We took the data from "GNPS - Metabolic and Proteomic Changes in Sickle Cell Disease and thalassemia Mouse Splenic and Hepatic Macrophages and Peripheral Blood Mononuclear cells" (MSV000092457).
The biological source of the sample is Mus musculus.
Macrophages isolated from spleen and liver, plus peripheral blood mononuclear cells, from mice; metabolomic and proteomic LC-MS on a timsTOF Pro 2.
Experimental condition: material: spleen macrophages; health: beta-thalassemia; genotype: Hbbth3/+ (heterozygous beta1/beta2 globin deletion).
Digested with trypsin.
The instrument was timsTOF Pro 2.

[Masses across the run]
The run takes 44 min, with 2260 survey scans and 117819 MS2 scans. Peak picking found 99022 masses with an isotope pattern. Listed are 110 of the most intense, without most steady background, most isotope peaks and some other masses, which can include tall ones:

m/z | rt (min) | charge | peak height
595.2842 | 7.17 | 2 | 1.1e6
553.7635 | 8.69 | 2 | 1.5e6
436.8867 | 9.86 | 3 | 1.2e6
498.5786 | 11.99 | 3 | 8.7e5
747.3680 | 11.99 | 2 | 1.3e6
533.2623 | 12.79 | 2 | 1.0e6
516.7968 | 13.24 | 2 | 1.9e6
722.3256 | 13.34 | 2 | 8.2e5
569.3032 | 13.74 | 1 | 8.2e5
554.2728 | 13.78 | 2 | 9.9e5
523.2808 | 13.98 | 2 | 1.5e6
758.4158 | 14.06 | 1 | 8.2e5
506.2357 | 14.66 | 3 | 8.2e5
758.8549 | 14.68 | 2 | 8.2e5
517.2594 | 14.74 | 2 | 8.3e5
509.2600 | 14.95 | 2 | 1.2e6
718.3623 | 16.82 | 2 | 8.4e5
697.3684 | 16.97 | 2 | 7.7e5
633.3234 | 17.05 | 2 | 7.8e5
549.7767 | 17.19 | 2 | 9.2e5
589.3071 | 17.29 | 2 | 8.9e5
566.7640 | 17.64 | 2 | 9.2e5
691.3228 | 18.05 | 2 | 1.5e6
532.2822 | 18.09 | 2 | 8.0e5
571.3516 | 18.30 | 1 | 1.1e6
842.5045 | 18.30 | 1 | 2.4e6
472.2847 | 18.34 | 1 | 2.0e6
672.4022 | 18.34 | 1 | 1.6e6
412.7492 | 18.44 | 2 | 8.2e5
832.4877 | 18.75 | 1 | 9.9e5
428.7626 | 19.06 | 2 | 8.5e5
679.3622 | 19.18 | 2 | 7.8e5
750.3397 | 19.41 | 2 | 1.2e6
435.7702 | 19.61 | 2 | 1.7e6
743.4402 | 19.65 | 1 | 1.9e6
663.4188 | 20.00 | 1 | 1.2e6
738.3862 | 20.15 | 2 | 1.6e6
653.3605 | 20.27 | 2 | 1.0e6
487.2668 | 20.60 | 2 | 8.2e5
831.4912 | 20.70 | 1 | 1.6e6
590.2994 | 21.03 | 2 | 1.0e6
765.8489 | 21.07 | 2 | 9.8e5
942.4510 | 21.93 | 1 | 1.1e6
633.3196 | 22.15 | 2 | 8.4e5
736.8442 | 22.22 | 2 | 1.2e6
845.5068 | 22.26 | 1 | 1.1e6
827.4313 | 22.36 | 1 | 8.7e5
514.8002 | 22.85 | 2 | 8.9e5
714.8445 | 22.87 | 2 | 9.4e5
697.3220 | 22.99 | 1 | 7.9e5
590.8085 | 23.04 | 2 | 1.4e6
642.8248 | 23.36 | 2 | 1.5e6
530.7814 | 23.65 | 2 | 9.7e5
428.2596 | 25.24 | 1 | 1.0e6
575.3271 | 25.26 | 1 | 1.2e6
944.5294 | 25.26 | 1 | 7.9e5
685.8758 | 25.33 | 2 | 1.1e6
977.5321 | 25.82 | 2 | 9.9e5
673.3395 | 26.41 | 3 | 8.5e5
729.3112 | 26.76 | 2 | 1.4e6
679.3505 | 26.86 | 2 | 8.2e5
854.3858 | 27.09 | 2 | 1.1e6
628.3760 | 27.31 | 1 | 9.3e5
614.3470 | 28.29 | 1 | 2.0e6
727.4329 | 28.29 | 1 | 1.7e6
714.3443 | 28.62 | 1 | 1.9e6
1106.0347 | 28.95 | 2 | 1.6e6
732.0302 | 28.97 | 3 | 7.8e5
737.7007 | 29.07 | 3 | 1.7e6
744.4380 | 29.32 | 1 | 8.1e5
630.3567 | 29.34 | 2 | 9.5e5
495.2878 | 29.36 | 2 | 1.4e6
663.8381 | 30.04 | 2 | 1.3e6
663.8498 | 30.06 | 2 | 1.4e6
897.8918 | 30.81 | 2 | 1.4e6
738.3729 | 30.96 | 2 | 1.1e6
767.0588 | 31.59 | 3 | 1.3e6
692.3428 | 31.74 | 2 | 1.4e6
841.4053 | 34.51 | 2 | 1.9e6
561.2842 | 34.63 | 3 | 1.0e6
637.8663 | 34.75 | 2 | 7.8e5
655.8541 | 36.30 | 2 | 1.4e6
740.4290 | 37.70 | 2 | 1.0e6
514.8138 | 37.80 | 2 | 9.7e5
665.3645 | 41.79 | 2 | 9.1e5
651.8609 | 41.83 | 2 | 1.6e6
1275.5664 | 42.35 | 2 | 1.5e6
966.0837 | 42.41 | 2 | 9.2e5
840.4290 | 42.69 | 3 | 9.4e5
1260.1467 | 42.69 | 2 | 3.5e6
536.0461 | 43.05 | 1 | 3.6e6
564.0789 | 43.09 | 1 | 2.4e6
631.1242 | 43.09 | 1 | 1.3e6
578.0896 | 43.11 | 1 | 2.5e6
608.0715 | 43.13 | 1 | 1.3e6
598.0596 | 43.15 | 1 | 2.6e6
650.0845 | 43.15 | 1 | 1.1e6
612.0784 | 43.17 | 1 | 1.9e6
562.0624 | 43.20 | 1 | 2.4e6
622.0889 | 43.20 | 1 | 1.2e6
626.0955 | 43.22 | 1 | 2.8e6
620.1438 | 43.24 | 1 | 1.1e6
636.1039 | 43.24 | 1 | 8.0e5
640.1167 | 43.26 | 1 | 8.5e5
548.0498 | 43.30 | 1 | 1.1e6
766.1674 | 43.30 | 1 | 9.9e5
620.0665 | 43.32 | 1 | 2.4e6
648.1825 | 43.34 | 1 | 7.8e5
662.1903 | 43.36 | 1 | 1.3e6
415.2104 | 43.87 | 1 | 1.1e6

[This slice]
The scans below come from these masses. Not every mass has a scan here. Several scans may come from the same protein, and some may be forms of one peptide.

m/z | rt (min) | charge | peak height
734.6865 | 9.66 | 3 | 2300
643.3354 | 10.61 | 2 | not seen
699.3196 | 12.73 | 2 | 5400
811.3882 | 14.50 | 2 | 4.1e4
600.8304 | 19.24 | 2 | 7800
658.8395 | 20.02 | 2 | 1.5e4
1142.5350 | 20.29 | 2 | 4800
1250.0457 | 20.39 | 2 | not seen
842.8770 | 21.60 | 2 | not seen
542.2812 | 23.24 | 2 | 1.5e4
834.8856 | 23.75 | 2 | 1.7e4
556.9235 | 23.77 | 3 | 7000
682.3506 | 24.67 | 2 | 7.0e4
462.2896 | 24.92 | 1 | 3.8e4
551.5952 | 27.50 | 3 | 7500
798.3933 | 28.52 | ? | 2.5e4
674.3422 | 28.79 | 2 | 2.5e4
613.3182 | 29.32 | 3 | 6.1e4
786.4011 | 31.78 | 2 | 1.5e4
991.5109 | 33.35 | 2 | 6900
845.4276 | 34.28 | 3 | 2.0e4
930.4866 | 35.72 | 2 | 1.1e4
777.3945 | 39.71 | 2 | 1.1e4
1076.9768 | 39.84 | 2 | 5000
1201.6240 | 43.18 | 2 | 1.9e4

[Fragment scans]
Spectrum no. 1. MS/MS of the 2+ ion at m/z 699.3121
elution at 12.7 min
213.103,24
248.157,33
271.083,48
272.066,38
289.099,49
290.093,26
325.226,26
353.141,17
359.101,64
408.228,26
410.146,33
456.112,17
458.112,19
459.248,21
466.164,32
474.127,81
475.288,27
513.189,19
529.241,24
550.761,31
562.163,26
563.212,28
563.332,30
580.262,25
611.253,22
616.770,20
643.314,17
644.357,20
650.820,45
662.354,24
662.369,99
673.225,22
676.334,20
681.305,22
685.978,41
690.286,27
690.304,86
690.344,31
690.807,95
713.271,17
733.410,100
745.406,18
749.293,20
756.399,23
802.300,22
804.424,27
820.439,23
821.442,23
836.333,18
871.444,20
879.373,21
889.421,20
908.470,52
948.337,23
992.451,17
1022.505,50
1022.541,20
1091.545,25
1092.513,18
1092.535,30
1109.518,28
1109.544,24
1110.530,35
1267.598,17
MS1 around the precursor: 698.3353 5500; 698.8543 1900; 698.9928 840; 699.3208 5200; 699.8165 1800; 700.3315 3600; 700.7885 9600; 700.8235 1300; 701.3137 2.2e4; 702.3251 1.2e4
Best match: QC[+57.0215]SDSSATEALTK [0.99]
Source protein: Stalled ribosome sensor GCN1 (Gcn1, E9PVA8)
Peak labels: 248.16 y2, 662.37 y6, 733.41 y7, 820.44 y8, 1022.51 y10, 1109.54 y11, 289.10 b2, 644.36 y6-H2O, 1092.51 y11-NH3, 271.08 b2-H2O, 272.07 b2-NH3, 359.10 b3-NH3, 474.13 b4-NH3, 948.34 b9-H2O, 690.30 precursor-H2O++, 690.81 precursor-NH3++, 821.44 y8 iso1

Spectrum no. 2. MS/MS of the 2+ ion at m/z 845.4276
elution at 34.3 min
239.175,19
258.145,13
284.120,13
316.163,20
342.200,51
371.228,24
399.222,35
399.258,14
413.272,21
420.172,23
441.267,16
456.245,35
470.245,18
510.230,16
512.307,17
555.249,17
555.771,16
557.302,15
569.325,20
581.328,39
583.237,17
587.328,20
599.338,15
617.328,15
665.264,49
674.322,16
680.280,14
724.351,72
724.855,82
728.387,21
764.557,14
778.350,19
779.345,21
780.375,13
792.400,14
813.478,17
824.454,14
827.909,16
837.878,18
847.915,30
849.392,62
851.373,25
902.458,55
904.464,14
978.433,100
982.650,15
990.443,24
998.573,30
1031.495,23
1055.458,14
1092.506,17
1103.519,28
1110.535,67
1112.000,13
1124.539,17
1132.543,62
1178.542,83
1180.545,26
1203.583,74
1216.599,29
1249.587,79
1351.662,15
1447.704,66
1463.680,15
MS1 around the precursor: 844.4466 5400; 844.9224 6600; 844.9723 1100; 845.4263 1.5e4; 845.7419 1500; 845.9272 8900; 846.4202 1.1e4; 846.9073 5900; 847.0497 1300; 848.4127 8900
Best match: ILDVASLEALNEC[+57.0215]SR [0.99]
Source protein: Stalled ribosome sensor GCN1 (Gcn1, E9PVA8)
Peak labels: 665.26 y5, 778.35 y6, 849.39 y7, 978.43 y8, 1178.54 y10, 1249.59 y11, 1463.68 y13, 342.20 b3, 441.27 b4, 512.31 b5, 599.34 b6, 780.38 y14-NH3++, 581.33 b6-H2O, 413.27 a4, 258.15 int(VAS), 371.23 int(VASL), 399.22 int(LDVA)
Another precursor seems to contribute: LQPFATEADVEEALR/2 at m/z 844.93, with 617.33 y5, 902.46 y8, 1031.50 y9, 1132.54 y10, 1203.58 y11, 1447.70 y13

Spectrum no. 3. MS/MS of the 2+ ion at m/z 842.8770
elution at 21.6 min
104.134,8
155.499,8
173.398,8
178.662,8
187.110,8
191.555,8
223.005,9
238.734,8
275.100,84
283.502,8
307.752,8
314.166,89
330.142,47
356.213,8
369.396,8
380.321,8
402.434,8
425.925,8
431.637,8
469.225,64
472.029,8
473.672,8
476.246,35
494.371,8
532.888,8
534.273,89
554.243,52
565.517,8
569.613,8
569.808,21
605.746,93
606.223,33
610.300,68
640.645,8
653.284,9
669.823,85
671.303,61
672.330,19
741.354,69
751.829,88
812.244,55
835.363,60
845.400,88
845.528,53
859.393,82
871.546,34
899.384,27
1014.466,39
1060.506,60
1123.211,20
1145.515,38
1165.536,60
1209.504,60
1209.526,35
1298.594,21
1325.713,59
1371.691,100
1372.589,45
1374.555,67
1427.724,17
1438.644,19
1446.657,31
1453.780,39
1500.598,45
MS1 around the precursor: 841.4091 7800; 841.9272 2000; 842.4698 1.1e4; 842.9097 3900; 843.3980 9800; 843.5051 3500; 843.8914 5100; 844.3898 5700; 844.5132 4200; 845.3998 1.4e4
Best match: no confident match

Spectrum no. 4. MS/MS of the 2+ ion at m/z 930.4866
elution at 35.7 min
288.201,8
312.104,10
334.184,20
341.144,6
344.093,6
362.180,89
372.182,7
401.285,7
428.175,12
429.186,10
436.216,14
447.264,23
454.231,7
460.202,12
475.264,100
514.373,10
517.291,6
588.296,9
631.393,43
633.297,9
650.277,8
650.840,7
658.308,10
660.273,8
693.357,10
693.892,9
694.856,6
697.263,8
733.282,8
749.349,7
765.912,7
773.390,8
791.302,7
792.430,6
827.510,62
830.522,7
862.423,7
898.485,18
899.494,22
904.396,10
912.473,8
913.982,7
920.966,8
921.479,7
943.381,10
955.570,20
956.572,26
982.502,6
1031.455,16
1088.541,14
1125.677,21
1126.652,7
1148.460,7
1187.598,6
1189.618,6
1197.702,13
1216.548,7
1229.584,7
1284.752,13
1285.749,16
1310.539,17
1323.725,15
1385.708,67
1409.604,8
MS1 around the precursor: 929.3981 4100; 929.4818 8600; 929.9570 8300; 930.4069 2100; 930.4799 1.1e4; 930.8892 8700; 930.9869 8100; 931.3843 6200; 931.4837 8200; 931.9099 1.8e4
Best match: [-17.0265]-QLHIPTM[+15.9949]ENGPELILR [0.90]
Source protein: Branched-chain-amino-acid aminotransferase, mitochondrial (Bcat2, O35855)
Peak labels: 288.20 y2, 401.29 y3, 514.37 y4, 1187.60 y10, 1385.71 y12, 693.36 y12++, 362.18 b3, 475.26 b4, 447.26 y8-H2O++, 334.18 a3, 898.49 precursor-CH4SO++, 921.48 precursor-H2O++

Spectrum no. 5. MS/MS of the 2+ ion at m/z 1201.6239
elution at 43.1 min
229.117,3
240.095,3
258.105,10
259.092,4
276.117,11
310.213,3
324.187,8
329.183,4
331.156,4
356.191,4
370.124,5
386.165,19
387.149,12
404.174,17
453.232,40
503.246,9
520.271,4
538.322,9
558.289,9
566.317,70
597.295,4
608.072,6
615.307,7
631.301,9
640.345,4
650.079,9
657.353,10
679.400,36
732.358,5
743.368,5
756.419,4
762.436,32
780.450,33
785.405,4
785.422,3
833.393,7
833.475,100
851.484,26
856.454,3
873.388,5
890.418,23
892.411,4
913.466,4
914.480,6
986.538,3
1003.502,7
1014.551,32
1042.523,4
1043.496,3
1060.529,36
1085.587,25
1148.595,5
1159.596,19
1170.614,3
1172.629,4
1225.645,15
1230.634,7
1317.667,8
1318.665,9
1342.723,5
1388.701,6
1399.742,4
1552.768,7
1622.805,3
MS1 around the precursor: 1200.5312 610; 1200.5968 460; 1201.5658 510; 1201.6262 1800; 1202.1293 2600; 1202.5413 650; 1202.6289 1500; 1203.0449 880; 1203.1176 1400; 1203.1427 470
Best match: [-17.0265]-QIVEILTAYASAVGIGTTQVQQE [0.99]
Source protein: MICOS complex subunit Mic60 (Immt, Q8CAQ8)
Peak labels: 276.12 y2, 404.17 y3, 503.25 y4, 631.30 y5, 732.36 y6, 833.39 y7, 890.42 y8, 1003.50 y9, 1060.53 y10, 1159.60 y11, 1230.63 y12, 1317.67 y13, 1388.70 y14, 1622.81 y16, 324.19 b3, 453.23 b4, 566.32 b5, 679.40 b6, 780.45 b7, 851.48 b8, 1014.55 b9, 1085.59 b10, 1172.63 b11, 1342.72 b13, 1399.74 b14, 258.11 y2-H2O, 259.09 y2-NH3, 386.17 y3-H2O, 387.15 y3-NH3, 873.39 y8-NH3, 1042.52 y10-H2O, 1043.50 y10-NH3, 762.44 b7-H2O, 833.48 b8-H2O, 1225.65 b12-H2O, 538.32 a5, 229.12 int(VE), 329.18 int(TQV), 356.19 int(QVQ), 1318.67 y13 iso1

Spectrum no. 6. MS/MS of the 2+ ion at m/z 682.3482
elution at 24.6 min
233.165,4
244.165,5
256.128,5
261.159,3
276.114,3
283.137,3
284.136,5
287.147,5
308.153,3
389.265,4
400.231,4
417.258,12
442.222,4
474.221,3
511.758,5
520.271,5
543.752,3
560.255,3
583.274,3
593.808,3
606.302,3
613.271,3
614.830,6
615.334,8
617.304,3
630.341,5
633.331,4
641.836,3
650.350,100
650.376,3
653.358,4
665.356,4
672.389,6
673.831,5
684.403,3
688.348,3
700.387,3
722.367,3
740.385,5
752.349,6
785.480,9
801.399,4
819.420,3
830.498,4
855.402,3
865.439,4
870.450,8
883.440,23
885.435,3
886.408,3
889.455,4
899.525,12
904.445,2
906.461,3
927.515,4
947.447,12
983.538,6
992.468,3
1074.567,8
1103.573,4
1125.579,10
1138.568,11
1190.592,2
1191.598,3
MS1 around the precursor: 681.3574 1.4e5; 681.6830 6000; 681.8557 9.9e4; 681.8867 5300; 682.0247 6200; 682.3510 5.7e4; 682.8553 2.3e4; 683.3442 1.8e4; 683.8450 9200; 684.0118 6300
Best match: LFRPWLNM[+15.9949]DR [0.99]
Source protein: Branched-chain-amino-acid aminotransferase, mitochondrial (Bcat2, O35855)
Peak labels: 474.22 y7++, 261.16 b2, 417.26 b3, 700.39 b5, 927.52 b7, 883.44 y7-CH4SO, 442.22 y7-CH4SO++, 543.75 y8-NH3++, 400.23 b3-NH3, 1125.58 b9-CH4SO, 233.17 a2, 389.27 a3, 899.53 a7, 650.35 precursor-CH4SO++, 673.83 precursor-NH3++
Another precursor seems to contribute: APNVLASEPEIPK/2 at m/z 682.87, with 244.17 y2, 283.14 b3, 653.36 b7, 870.45 y8, 983.54 y9

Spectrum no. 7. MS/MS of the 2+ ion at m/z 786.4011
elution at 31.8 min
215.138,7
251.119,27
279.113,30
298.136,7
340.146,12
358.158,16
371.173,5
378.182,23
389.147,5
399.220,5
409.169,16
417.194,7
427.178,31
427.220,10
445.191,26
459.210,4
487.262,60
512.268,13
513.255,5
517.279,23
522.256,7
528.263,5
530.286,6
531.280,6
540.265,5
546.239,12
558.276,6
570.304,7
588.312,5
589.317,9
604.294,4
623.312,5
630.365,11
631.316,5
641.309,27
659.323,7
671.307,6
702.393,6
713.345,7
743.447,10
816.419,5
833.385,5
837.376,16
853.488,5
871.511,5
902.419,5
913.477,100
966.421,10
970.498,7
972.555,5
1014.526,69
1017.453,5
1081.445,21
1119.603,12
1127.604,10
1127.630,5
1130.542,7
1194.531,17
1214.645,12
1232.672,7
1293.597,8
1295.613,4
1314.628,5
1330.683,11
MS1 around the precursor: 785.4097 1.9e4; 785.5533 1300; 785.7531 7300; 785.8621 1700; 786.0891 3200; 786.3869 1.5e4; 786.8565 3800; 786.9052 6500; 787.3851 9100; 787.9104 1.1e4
Best match: ELDSITPDITPGWK [0.99]
Source protein: MICOS complex subunit Mic60 (Immt, Q8CAQ8)
Peak labels: 487.26 y4, 588.31 y5, 816.42 y7, 913.48 y8, 1014.53 y9, 1127.60 y10, 1214.65 y11, 358.16 b3, 445.19 b4, 558.28 b5, 659.32 b6, 570.30 y5-H2O, 340.15 b3-H2O, 427.18 b4-H2O, 540.27 b5-H2O, 641.31 b6-H2O, 215.14 a2, 417.19 a4, 399.22 int(SITP), 427.22 int(ITPD)
Another precursor seems to contribute: MFVLDEADEM[+15.9949]LSR/2 at m/z 786.36, with 279.11 b2, 378.18 b3, 837.38 y7, 966.42 y8, 1081.45 y9, 1194.53 y10, 1293.60 y11

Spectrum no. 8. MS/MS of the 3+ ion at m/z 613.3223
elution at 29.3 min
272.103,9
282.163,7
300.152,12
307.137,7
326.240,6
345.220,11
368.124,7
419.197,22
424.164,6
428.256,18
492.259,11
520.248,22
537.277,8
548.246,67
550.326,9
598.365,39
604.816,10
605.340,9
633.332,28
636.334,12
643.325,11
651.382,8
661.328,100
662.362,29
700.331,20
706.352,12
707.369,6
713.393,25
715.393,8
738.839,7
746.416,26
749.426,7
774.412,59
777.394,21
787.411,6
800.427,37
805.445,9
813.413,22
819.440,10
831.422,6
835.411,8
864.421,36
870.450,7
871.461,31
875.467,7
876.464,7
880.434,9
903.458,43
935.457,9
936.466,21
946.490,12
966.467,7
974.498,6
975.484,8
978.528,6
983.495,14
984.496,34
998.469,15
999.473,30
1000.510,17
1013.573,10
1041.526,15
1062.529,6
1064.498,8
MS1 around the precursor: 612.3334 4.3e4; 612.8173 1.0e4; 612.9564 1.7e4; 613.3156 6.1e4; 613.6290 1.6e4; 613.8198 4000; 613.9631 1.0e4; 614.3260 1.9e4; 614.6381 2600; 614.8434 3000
Best match: KFDEILEVSDGIM[+15.9949]VAR [0.99]
Source protein: Pyruvate kinase (Pklr, G3X925)
Peak labels: 345.22 y3, 492.26 y4, 605.34 y5, 662.36 y6, 777.39 y7, 864.42 y8, 520.25 b4, 633.33 b5, 746.42 b6, 875.47 b7, 598.37 y6-CH4SO, 713.39 y7-CH4SO, 800.43 y8-CH4SO, 738.84 b13-NH3++

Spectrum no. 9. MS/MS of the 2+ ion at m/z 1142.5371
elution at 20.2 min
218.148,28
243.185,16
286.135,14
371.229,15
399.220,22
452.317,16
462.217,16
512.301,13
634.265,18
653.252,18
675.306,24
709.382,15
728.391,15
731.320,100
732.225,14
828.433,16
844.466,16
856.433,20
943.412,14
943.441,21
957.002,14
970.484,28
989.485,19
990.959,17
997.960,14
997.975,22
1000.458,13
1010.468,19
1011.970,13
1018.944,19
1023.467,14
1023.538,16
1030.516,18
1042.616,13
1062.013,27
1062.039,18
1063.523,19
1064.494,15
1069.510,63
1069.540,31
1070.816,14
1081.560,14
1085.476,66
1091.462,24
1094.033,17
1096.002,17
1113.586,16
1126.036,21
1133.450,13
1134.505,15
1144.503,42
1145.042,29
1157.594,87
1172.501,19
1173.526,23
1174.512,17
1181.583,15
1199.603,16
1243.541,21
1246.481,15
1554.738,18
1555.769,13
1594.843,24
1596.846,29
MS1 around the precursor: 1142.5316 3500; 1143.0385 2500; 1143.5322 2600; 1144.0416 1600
Best match: EGVILTNENAASPEQPGDEDAK [0.99]
Source protein: RNA cytosine C(5)-methyltransferase NSUN2 (Nsun2, Q1HFZ0)
Peak labels: 218.15 y2, 462.22 y4, 634.27 y6, 731.32 y7, 1085.48 y10, 1172.50 y11, 1243.54 y12, 943.41 y18++, 286.14 b3, 399.22 b4, 512.30 b5, 856.43 b8, 970.48 b9, 1199.60 b12, 990.96 y19-H2O++, 1069.51 y21-NH3++, 709.38 b7-H2O, 1181.58 b12-H2O, 371.23 a4

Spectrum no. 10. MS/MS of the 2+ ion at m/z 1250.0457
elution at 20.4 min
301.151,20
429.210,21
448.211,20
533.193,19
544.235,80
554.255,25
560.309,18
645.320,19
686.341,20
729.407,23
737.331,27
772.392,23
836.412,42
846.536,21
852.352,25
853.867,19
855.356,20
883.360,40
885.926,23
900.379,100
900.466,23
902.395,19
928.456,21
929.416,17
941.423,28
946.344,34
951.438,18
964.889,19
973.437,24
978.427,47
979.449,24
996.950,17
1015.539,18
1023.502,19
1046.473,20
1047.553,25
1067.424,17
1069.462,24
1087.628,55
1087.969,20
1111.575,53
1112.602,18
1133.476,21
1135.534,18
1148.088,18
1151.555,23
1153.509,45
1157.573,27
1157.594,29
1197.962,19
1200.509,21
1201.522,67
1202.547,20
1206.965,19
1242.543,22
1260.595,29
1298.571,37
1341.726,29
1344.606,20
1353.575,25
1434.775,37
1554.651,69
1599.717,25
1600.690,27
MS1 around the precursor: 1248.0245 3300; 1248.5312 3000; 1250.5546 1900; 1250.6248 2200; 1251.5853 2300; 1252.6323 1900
Best match: QTAQDPC[+57.0215]VPDSVPGC[+57.0215]DAAAAEPSR [0.90]
Source protein: RNA cytosine C(5)-methyltransferase NSUN2 (Nsun2, Q1HFZ0)
Peak labels: 772.39 y8, 1201.52 y12, 1599.72 y16, 978.43 y19++, 301.15 b3, 429.21 b4, 544.24 b5, 900.38 b8, 1298.57 b12, 883.36 b8-NH3, 979.45 b9-H2O

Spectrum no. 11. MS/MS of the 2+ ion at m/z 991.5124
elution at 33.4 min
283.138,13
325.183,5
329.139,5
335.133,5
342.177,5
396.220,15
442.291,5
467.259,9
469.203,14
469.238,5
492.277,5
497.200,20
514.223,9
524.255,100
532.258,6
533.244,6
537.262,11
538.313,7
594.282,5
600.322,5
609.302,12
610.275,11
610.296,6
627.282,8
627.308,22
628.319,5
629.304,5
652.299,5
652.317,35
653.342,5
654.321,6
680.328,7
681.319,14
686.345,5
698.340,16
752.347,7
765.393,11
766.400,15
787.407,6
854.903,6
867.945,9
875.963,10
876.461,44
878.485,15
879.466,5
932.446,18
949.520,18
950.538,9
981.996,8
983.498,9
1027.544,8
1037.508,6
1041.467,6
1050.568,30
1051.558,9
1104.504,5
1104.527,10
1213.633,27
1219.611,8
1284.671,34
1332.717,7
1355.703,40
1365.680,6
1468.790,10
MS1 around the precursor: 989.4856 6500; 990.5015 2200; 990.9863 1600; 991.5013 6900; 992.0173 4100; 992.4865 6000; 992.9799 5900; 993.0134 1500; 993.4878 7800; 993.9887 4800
Best match: SGSPANLAAYTALLQPHDR [0.99]
Source protein: Serine hydroxymethyltransferase, mitochondrial (Shmt2, Q9CZN7)
Peak labels: 524.26 y4, 652.32 y5, 765.39 y6, 878.49 y7, 949.52 y8, 1050.57 y9, 1213.63 y10, 1284.67 y11, 1355.70 y12, 1468.79 y13, 875.96 y16++, 329.14 b4, 514.22 b6, 627.31 b7, 698.34 b8, 932.45 b10, 1104.53 b12, 497.20 b6-NH3, 609.30 b7-H2O, 610.28 b7-NH3, 680.33 b8-H2O, 681.32 b8-NH3, 752.35 b9-NH3, 283.14 int(PAN), 396.22 int(PANL), 467.26 int(PANLA)

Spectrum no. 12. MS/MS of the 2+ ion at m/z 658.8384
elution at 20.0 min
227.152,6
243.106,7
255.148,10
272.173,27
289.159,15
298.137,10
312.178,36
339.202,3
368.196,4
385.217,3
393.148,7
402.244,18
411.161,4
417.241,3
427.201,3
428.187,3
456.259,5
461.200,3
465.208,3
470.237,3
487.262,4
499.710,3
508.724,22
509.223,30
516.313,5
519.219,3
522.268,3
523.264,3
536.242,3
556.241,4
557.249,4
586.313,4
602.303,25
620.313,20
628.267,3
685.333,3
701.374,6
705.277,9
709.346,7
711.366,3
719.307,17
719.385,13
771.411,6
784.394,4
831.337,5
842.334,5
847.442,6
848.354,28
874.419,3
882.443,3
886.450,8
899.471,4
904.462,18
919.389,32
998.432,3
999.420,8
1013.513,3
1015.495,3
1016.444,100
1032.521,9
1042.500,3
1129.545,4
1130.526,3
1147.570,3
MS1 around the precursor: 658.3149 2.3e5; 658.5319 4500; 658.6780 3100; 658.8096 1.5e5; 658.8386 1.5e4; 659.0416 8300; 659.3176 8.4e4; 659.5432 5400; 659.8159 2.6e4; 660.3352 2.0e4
Best match: no confident match

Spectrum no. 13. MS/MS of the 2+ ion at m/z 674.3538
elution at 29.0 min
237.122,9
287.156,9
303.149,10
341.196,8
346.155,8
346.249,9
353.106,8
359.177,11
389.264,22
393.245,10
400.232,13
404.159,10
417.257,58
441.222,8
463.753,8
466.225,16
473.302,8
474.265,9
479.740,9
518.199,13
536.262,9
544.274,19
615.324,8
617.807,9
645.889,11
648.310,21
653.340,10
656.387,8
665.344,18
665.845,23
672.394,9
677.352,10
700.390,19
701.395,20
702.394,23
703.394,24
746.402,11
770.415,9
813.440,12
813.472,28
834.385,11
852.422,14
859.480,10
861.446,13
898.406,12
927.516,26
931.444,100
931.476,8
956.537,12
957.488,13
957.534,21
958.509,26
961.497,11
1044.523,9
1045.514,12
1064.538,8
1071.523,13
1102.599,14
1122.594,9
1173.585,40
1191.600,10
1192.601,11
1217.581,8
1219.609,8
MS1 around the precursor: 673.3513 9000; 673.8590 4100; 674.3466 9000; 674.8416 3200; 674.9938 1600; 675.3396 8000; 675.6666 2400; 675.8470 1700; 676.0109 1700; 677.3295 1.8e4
Compared with scan 6, this peptide measures about 15.99 Da lighter. Recurring here: scan 6's b3, b5 and b7. Shifted by that mass, divided by the ion's charge: scan 6's y7++ to 466.23.
Best match: LFRPWLNMDR [0.99]
Source protein: Branched-chain-amino-acid aminotransferase, mitochondrial (Bcat2, O35855)
Peak labels: 648.31 y5, 834.39 y6, 931.44 y7, 466.23 y7++, 544.27 y8++, 617.81 y9++, 417.26 b3, 700.39 b5, 813.47 b6, 927.52 b7, 1173.59 b9, 404.16 y3-NH3, 518.20 y4-NH3, 1217.58 y9-NH3, 400.23 b3-NH3, 389.26 a3, 672.39 a5, 665.34 precursor-H2O++, 665.85 precursor-NH3++

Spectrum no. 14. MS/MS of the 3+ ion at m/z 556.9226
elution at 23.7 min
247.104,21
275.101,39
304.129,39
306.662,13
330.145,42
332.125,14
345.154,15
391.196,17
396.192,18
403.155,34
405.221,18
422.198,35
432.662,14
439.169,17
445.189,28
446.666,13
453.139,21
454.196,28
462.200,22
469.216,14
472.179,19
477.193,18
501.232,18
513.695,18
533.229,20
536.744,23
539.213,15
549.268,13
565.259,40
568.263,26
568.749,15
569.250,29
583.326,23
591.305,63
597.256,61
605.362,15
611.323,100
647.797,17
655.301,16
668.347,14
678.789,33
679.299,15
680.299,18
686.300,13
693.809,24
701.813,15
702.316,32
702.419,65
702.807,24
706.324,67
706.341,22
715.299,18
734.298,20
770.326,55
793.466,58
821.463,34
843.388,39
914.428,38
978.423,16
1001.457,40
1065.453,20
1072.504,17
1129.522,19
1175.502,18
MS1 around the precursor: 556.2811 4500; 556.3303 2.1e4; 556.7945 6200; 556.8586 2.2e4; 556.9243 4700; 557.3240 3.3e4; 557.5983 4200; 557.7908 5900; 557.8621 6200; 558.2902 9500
Best match: AIQYGASAHDWM[+15.9949]FR [0.99]
Source protein: Branched-chain-amino-acid aminotransferase, mitochondrial (Bcat2, O35855)
Peak labels: 469.22 y3, 655.30 y4, 770.33 y5, 454.20 y6++, 978.42 y7, 1065.45 y8, 533.23 y8++, 568.75 y9++, 597.26 y10++, 678.79 y11++, 405.22 y3-CH4SO, 591.31 y4-CH4SO, 706.32 y5-CH4SO, 843.39 y6-CH4SO, 422.20 y6-CH4SO++, 445.19 y6-H2O++, 914.43 y7-CH4SO, 1001.46 y8-CH4SO, 501.23 y8-CH4SO++, 1175.50 y10-H2O, 565.26 y10-CH4SO++, 734.30 y12-NH3++

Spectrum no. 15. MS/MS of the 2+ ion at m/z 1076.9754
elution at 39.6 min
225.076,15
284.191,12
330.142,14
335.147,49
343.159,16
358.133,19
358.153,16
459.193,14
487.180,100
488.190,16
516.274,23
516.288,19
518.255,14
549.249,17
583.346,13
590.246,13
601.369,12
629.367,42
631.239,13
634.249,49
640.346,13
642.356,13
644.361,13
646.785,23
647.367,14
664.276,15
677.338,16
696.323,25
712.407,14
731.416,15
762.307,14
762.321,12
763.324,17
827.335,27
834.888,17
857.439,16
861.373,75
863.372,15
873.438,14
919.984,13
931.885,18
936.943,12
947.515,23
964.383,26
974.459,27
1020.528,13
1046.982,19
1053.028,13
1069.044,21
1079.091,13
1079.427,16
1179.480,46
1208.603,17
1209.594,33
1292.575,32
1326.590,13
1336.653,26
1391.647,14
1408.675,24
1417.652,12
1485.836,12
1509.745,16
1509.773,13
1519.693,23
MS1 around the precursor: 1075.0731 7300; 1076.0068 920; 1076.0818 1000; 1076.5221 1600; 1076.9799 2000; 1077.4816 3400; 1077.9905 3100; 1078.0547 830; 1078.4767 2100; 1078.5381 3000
Best match: C[+39.9949]TLEFQVITGGHYDVDC[+57.0215]R [0.70]
Source protein: Transmembrane emp24 domain-containing protein 7 (Tmed7, D3YZZ5), if the peptide is right
Peak labels: 335.15 y2, 549.25 y4, 664.28 y5, 827.34 y6, 964.38 y7, 1179.48 y10, 590.25 y10++, 1292.58 y11, 646.79 y11++, 1391.65 y12, 696.32 y12++, 1519.69 y13, 487.18 b4, 634.25 b5, 762.31 b6, 861.37 b7, 974.46 b8, 1326.59 b12, 330.14 a3, 518.26 int(LEFQ)

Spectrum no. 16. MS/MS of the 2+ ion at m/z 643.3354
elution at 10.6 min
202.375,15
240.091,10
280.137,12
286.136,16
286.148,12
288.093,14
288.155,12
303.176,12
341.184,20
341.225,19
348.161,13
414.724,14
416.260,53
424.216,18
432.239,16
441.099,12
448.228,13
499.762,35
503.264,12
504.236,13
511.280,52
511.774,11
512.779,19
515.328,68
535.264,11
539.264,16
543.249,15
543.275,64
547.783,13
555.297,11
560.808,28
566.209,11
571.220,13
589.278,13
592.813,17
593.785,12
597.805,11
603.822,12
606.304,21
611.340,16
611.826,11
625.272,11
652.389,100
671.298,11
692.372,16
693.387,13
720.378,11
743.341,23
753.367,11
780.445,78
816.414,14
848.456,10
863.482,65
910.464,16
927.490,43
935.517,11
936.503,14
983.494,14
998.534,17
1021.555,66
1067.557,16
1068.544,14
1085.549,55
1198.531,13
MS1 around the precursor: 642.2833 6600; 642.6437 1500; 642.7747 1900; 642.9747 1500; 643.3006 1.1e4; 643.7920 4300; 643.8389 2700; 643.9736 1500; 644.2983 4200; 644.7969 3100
Best match: TVSAM[+15.9949]QHVLQR [0.99]
Source protein: Pyridoxal kinase (Pdxk, Q8K183)
Peak labels: 303.18 y2, 416.26 y3, 515.33 y4, 652.39 y5, 780.45 y6, 499.76 y8++, 1085.55 y9, 543.28 y9++, 592.81 y10++, 288.16 b3, 983.49 b9, 286.15 y2-NH3, 863.48 y7-CH4SO, 1021.56 y9-CH4SO, 511.28 y9-CH4SO++, 341.18 b4-H2O, 611.34 precursor-CH4SO++

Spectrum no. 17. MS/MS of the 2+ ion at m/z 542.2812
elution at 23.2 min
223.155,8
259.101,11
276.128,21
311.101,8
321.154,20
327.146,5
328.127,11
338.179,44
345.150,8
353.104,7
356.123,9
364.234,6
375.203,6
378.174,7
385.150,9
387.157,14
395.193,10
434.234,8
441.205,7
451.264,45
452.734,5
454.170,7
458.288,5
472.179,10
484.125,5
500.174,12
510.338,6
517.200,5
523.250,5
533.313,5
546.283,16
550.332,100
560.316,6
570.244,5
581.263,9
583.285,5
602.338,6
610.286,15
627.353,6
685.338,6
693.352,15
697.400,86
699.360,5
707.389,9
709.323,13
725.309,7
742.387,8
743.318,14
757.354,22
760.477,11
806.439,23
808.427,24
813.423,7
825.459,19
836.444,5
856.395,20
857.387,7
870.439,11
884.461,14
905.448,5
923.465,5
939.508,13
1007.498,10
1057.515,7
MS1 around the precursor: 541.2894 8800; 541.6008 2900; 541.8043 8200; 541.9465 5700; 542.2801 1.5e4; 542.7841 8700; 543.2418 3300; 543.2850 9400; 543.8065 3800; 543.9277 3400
Best match: AQAALFGSYR [0.90]
Source protein: DENN domain-containing protein 1B (Dennd1b, Q3U1T9)
Peak labels: 338.18 y2, 742.39 y6, 813.42 y7, 884.46 y8, 321.15 y2-NH3

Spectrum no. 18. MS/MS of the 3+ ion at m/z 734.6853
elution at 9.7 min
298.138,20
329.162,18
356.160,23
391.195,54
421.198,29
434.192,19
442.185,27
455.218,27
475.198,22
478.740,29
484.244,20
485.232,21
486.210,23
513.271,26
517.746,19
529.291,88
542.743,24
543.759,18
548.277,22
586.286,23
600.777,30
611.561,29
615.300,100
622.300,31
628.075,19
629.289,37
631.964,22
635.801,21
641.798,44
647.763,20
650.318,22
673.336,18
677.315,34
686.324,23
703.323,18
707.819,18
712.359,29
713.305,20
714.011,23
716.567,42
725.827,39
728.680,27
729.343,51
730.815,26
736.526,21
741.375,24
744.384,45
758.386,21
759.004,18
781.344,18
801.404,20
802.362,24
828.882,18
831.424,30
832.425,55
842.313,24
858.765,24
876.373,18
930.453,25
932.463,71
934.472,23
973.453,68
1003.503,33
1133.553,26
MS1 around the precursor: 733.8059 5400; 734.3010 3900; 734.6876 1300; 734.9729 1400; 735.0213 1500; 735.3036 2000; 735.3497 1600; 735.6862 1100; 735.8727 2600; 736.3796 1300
Best match: SEKPAQSASSPEATSGSAGPVEK [0.90]
Source protein: Histone-lysine N-methyltransferase NSD3 (Nsd3, Q6P2L6)
Peak labels: 529.29 y5, 744.38 y8, 831.42 y9, 932.46 y10, 1003.50 y11, 615.30 y13++, 513.27 b5, 973.45 b10, 635.80 b13++, 686.32 b14++, 650.32 y14-NH3++, 729.34 y16-NH3++, 391.20 b8-H2O++, 677.32 b14-H2O++, 828.88 b18-NH3++, 728.68 precursor-H2O+++, 298.14 int(PEA)

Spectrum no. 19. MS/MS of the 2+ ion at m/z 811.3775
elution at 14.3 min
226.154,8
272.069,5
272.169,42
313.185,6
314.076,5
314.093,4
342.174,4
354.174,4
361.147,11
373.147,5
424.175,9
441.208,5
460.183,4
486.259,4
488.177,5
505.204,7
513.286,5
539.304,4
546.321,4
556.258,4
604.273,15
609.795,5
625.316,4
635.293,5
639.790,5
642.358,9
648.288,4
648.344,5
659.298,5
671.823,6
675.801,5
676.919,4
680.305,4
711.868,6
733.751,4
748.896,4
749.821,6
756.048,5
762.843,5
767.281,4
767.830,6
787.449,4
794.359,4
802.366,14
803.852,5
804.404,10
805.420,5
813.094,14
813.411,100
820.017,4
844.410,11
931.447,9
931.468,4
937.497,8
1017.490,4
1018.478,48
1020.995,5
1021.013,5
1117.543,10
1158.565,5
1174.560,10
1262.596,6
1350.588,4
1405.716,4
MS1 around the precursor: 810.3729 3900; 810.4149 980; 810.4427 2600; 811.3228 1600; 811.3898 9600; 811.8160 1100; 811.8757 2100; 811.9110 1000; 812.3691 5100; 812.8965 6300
Best match: VNM[+15.9949]SGVSSSN[+0.9840]GVVDPR [0.95]
Source protein: Ubiquitin-conjugating enzyme E2 variant 1 (Ube2v1, Q9CZY3)
Peak labels: 272.17 y2, 486.26 y4, 642.36 y6, 844.41 y8, 931.45 y9, 1018.48 y10, 1117.54 y11, 1174.56 y12, 361.15 b3, 505.20 b5, 604.27 b6, 1350.59 b14, 625.32 y6-NH3, 441.21 b5-CH4SO, 488.18 b5-NH3, 802.37 precursor-H2O++

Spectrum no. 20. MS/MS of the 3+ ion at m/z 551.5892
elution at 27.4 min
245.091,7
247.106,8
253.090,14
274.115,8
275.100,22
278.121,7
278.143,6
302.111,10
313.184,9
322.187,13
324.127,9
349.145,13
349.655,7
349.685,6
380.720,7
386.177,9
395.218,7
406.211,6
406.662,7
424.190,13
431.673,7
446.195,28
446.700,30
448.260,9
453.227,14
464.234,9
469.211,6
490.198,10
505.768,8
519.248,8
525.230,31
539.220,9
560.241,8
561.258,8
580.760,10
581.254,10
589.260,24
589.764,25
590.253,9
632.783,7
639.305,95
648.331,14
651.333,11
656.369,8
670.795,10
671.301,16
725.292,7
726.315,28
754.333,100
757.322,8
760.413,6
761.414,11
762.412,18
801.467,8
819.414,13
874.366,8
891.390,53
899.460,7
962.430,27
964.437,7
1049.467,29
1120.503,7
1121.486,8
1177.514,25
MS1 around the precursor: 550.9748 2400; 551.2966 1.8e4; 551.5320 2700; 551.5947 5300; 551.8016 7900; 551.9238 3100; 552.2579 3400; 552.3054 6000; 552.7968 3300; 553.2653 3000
Relative to scan 14, this peptide measures about 16.00 Da lighter. Shifted by that mass, divided by the ion's charge: that scan's y3 to 453.23, y4 to 639.31, y5 to 754.33, y6++ to 446.20, y7 to 962.43.
Best match: AIQYGASAHDWMFR [0.99]
Source protein: Branched-chain-amino-acid aminotransferase, mitochondrial (Bcat2, O35855)
Peak labels: 322.19 y2, 453.23 y3, 639.31 y4, 754.33 y5, 891.39 y6, 446.20 y6++, 962.43 y7, 1049.47 y8, 525.23 y8++, 1120.50 y9, 1177.51 y10, 589.26 y10++, 670.80 y11++, 313.18 b3, 874.37 y6-NH3, 580.76 y10-NH3++, 726.32 y12-NH3++, 274.12 int(DW-CO), 302.11 int(DW), 324.13 int(AHD), 446.70 y6++ iso1, 589.76 y10++ iso1, 671.30 y11++ iso1

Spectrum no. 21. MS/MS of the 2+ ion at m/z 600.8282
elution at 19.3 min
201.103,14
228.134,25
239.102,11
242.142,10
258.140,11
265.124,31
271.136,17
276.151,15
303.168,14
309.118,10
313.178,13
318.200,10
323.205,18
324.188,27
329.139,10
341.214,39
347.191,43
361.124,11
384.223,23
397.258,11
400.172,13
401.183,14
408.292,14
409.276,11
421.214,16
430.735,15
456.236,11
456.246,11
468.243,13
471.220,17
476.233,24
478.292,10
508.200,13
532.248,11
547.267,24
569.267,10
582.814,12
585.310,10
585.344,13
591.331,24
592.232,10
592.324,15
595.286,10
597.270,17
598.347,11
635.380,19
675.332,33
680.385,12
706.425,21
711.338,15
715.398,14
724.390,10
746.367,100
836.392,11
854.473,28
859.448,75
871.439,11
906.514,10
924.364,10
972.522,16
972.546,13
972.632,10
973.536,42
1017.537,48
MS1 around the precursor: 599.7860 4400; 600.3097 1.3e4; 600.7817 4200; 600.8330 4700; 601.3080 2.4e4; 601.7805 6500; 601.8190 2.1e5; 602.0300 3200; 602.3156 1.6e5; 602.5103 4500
Best match: NLAEALLEAEK [0.85]
Source protein: Axonemal dynein light chain domain-containing protein 1 (Axdnd1, Q3UZ57)
Peak labels: 276.15 y2, 347.19 y3, 476.23 y4, 973.54 y9, 228.13 b2, 854.47 b8, 258.14 y2-H2O, 592.32 precursor-NH3++

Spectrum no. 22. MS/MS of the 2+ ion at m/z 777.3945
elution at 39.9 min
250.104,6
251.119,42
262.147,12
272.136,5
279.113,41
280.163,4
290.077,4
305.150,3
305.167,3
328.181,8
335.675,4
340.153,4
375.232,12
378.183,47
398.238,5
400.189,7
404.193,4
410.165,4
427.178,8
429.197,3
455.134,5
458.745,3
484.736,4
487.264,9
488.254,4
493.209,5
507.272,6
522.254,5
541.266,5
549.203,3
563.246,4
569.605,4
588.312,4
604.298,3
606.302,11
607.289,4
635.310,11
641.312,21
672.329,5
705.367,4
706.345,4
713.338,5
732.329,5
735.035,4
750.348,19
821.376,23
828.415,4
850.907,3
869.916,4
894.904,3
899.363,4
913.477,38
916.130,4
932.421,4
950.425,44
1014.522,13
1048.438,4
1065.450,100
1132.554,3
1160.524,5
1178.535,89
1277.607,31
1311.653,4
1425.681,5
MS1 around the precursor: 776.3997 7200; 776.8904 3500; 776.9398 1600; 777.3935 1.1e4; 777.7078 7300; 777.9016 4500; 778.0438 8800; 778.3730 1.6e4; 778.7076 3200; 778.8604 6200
Best match: ELD[-18.0106]SITPDITPGWK [0.20]; alternatively ELDS[-18.0106]ITPDITPGWK [0.10]; alternatively E[-18.0106]LDSITPDITPGWK [0.10]
The fragments leave the site open.
Source protein: MICOS complex subunit Mic60 (Immt, Q8CAQ8), if the peptide is right
Peak labels for the leading candidate: 487.26 y4, 588.31 y5, 913.48 y8, 1014.52 y9, 1311.65 y12, 340.15 b3, 427.18 b4, 641.31 b6, 522.25 b5-H2O

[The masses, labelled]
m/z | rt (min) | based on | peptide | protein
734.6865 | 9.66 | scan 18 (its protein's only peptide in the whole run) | SEKPAQSASSPEATSGSAGPVEK | Nsd3 (rests on one peptide)
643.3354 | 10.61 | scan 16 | TVSAM[+15.9949]QHVLQR | Pdxk
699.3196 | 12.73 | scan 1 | QC[+57.0215]SDSSATEALTK | Gcn1
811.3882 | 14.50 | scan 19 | VNM[+15.9949]SGVSSSN[+0.9840]GVVDPR | Ube2v1
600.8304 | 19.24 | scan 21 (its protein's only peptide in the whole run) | NLAEALLEAEK | Axdnd1 (rests on one peptide)
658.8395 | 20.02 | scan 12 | unknown | -
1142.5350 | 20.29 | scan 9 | EGVILTNENAASPEQPGDEDAK | Nsun2
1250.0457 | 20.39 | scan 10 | QTAQDPC[+57.0215]VPDSVPGC[+57.0215]DAAAAEPSR | Nsun2
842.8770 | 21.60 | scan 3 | unknown | -
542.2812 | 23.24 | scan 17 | AQAALFGSYR | Dennd1b
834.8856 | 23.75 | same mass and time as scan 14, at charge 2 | AIQYGASAHDWM[+15.9949]FR | Bcat2
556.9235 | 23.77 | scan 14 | AIQYGASAHDWM[+15.9949]FR | Bcat2
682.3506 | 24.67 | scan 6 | LFRPWLNM[+15.9949]DR | Bcat2
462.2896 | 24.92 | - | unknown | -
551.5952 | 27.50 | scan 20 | AIQYGASAHDWMFR | Bcat2
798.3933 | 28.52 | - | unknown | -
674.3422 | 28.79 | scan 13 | LFRPWLNMDR | Bcat2
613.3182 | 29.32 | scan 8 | KFDEILEVSDGIM[+15.9949]VAR | Pklr
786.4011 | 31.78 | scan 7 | ELDSITPDITPGWK | Immt
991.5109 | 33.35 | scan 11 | SGSPANLAAYTALLQPHDR | Shmt2
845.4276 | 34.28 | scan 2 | ILDVASLEALNEC[+57.0215]SR | Gcn1
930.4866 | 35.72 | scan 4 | [-17.0265]-QLHIPTM[+15.9949]ENGPELILR | Bcat2
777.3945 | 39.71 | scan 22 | ELD[-18.0106]SITPDITPGWK (only a guess) | Immt, if the peptide is right
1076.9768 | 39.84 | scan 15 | C[+39.9949]TLEFQVITGGHYDVDC[+57.0215]R (uncertain) | Tmed7, if the peptide is right
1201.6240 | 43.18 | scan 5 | [-17.0265]-QIVEILTAYASAVGIGTTQVQQE | Immt

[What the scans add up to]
- Scans 1 and 2: 2 peptides of Stalled ribosome sensor GCN1 (Gcn1, E9PVA8). These scans cover residues 328-340 and 2635-2649 of its 2671 residues.
- Scans 4, 6, 13, 14 and 20: 3 peptides of Branched-chain-amino-acid aminotransferase, mitochondrial (Bcat2, O35855). These scans cover residues 118-127, 357-372 and 379-392 of its 393 residues.
- Scans 5 and 7: 2 peptides of MICOS complex subunit Mic60 (Immt, Q8CAQ8). These scans cover residues 371-384 and 735-757 of its 757 residues. Scan 22 may belong here too.
- Scans 9 and 10: 2 peptides of RNA cytosine C(5)-methyltransferase NSUN2 (Nsun2, Q1HFZ0). These scans cover residues 712-757 of its 757 residues.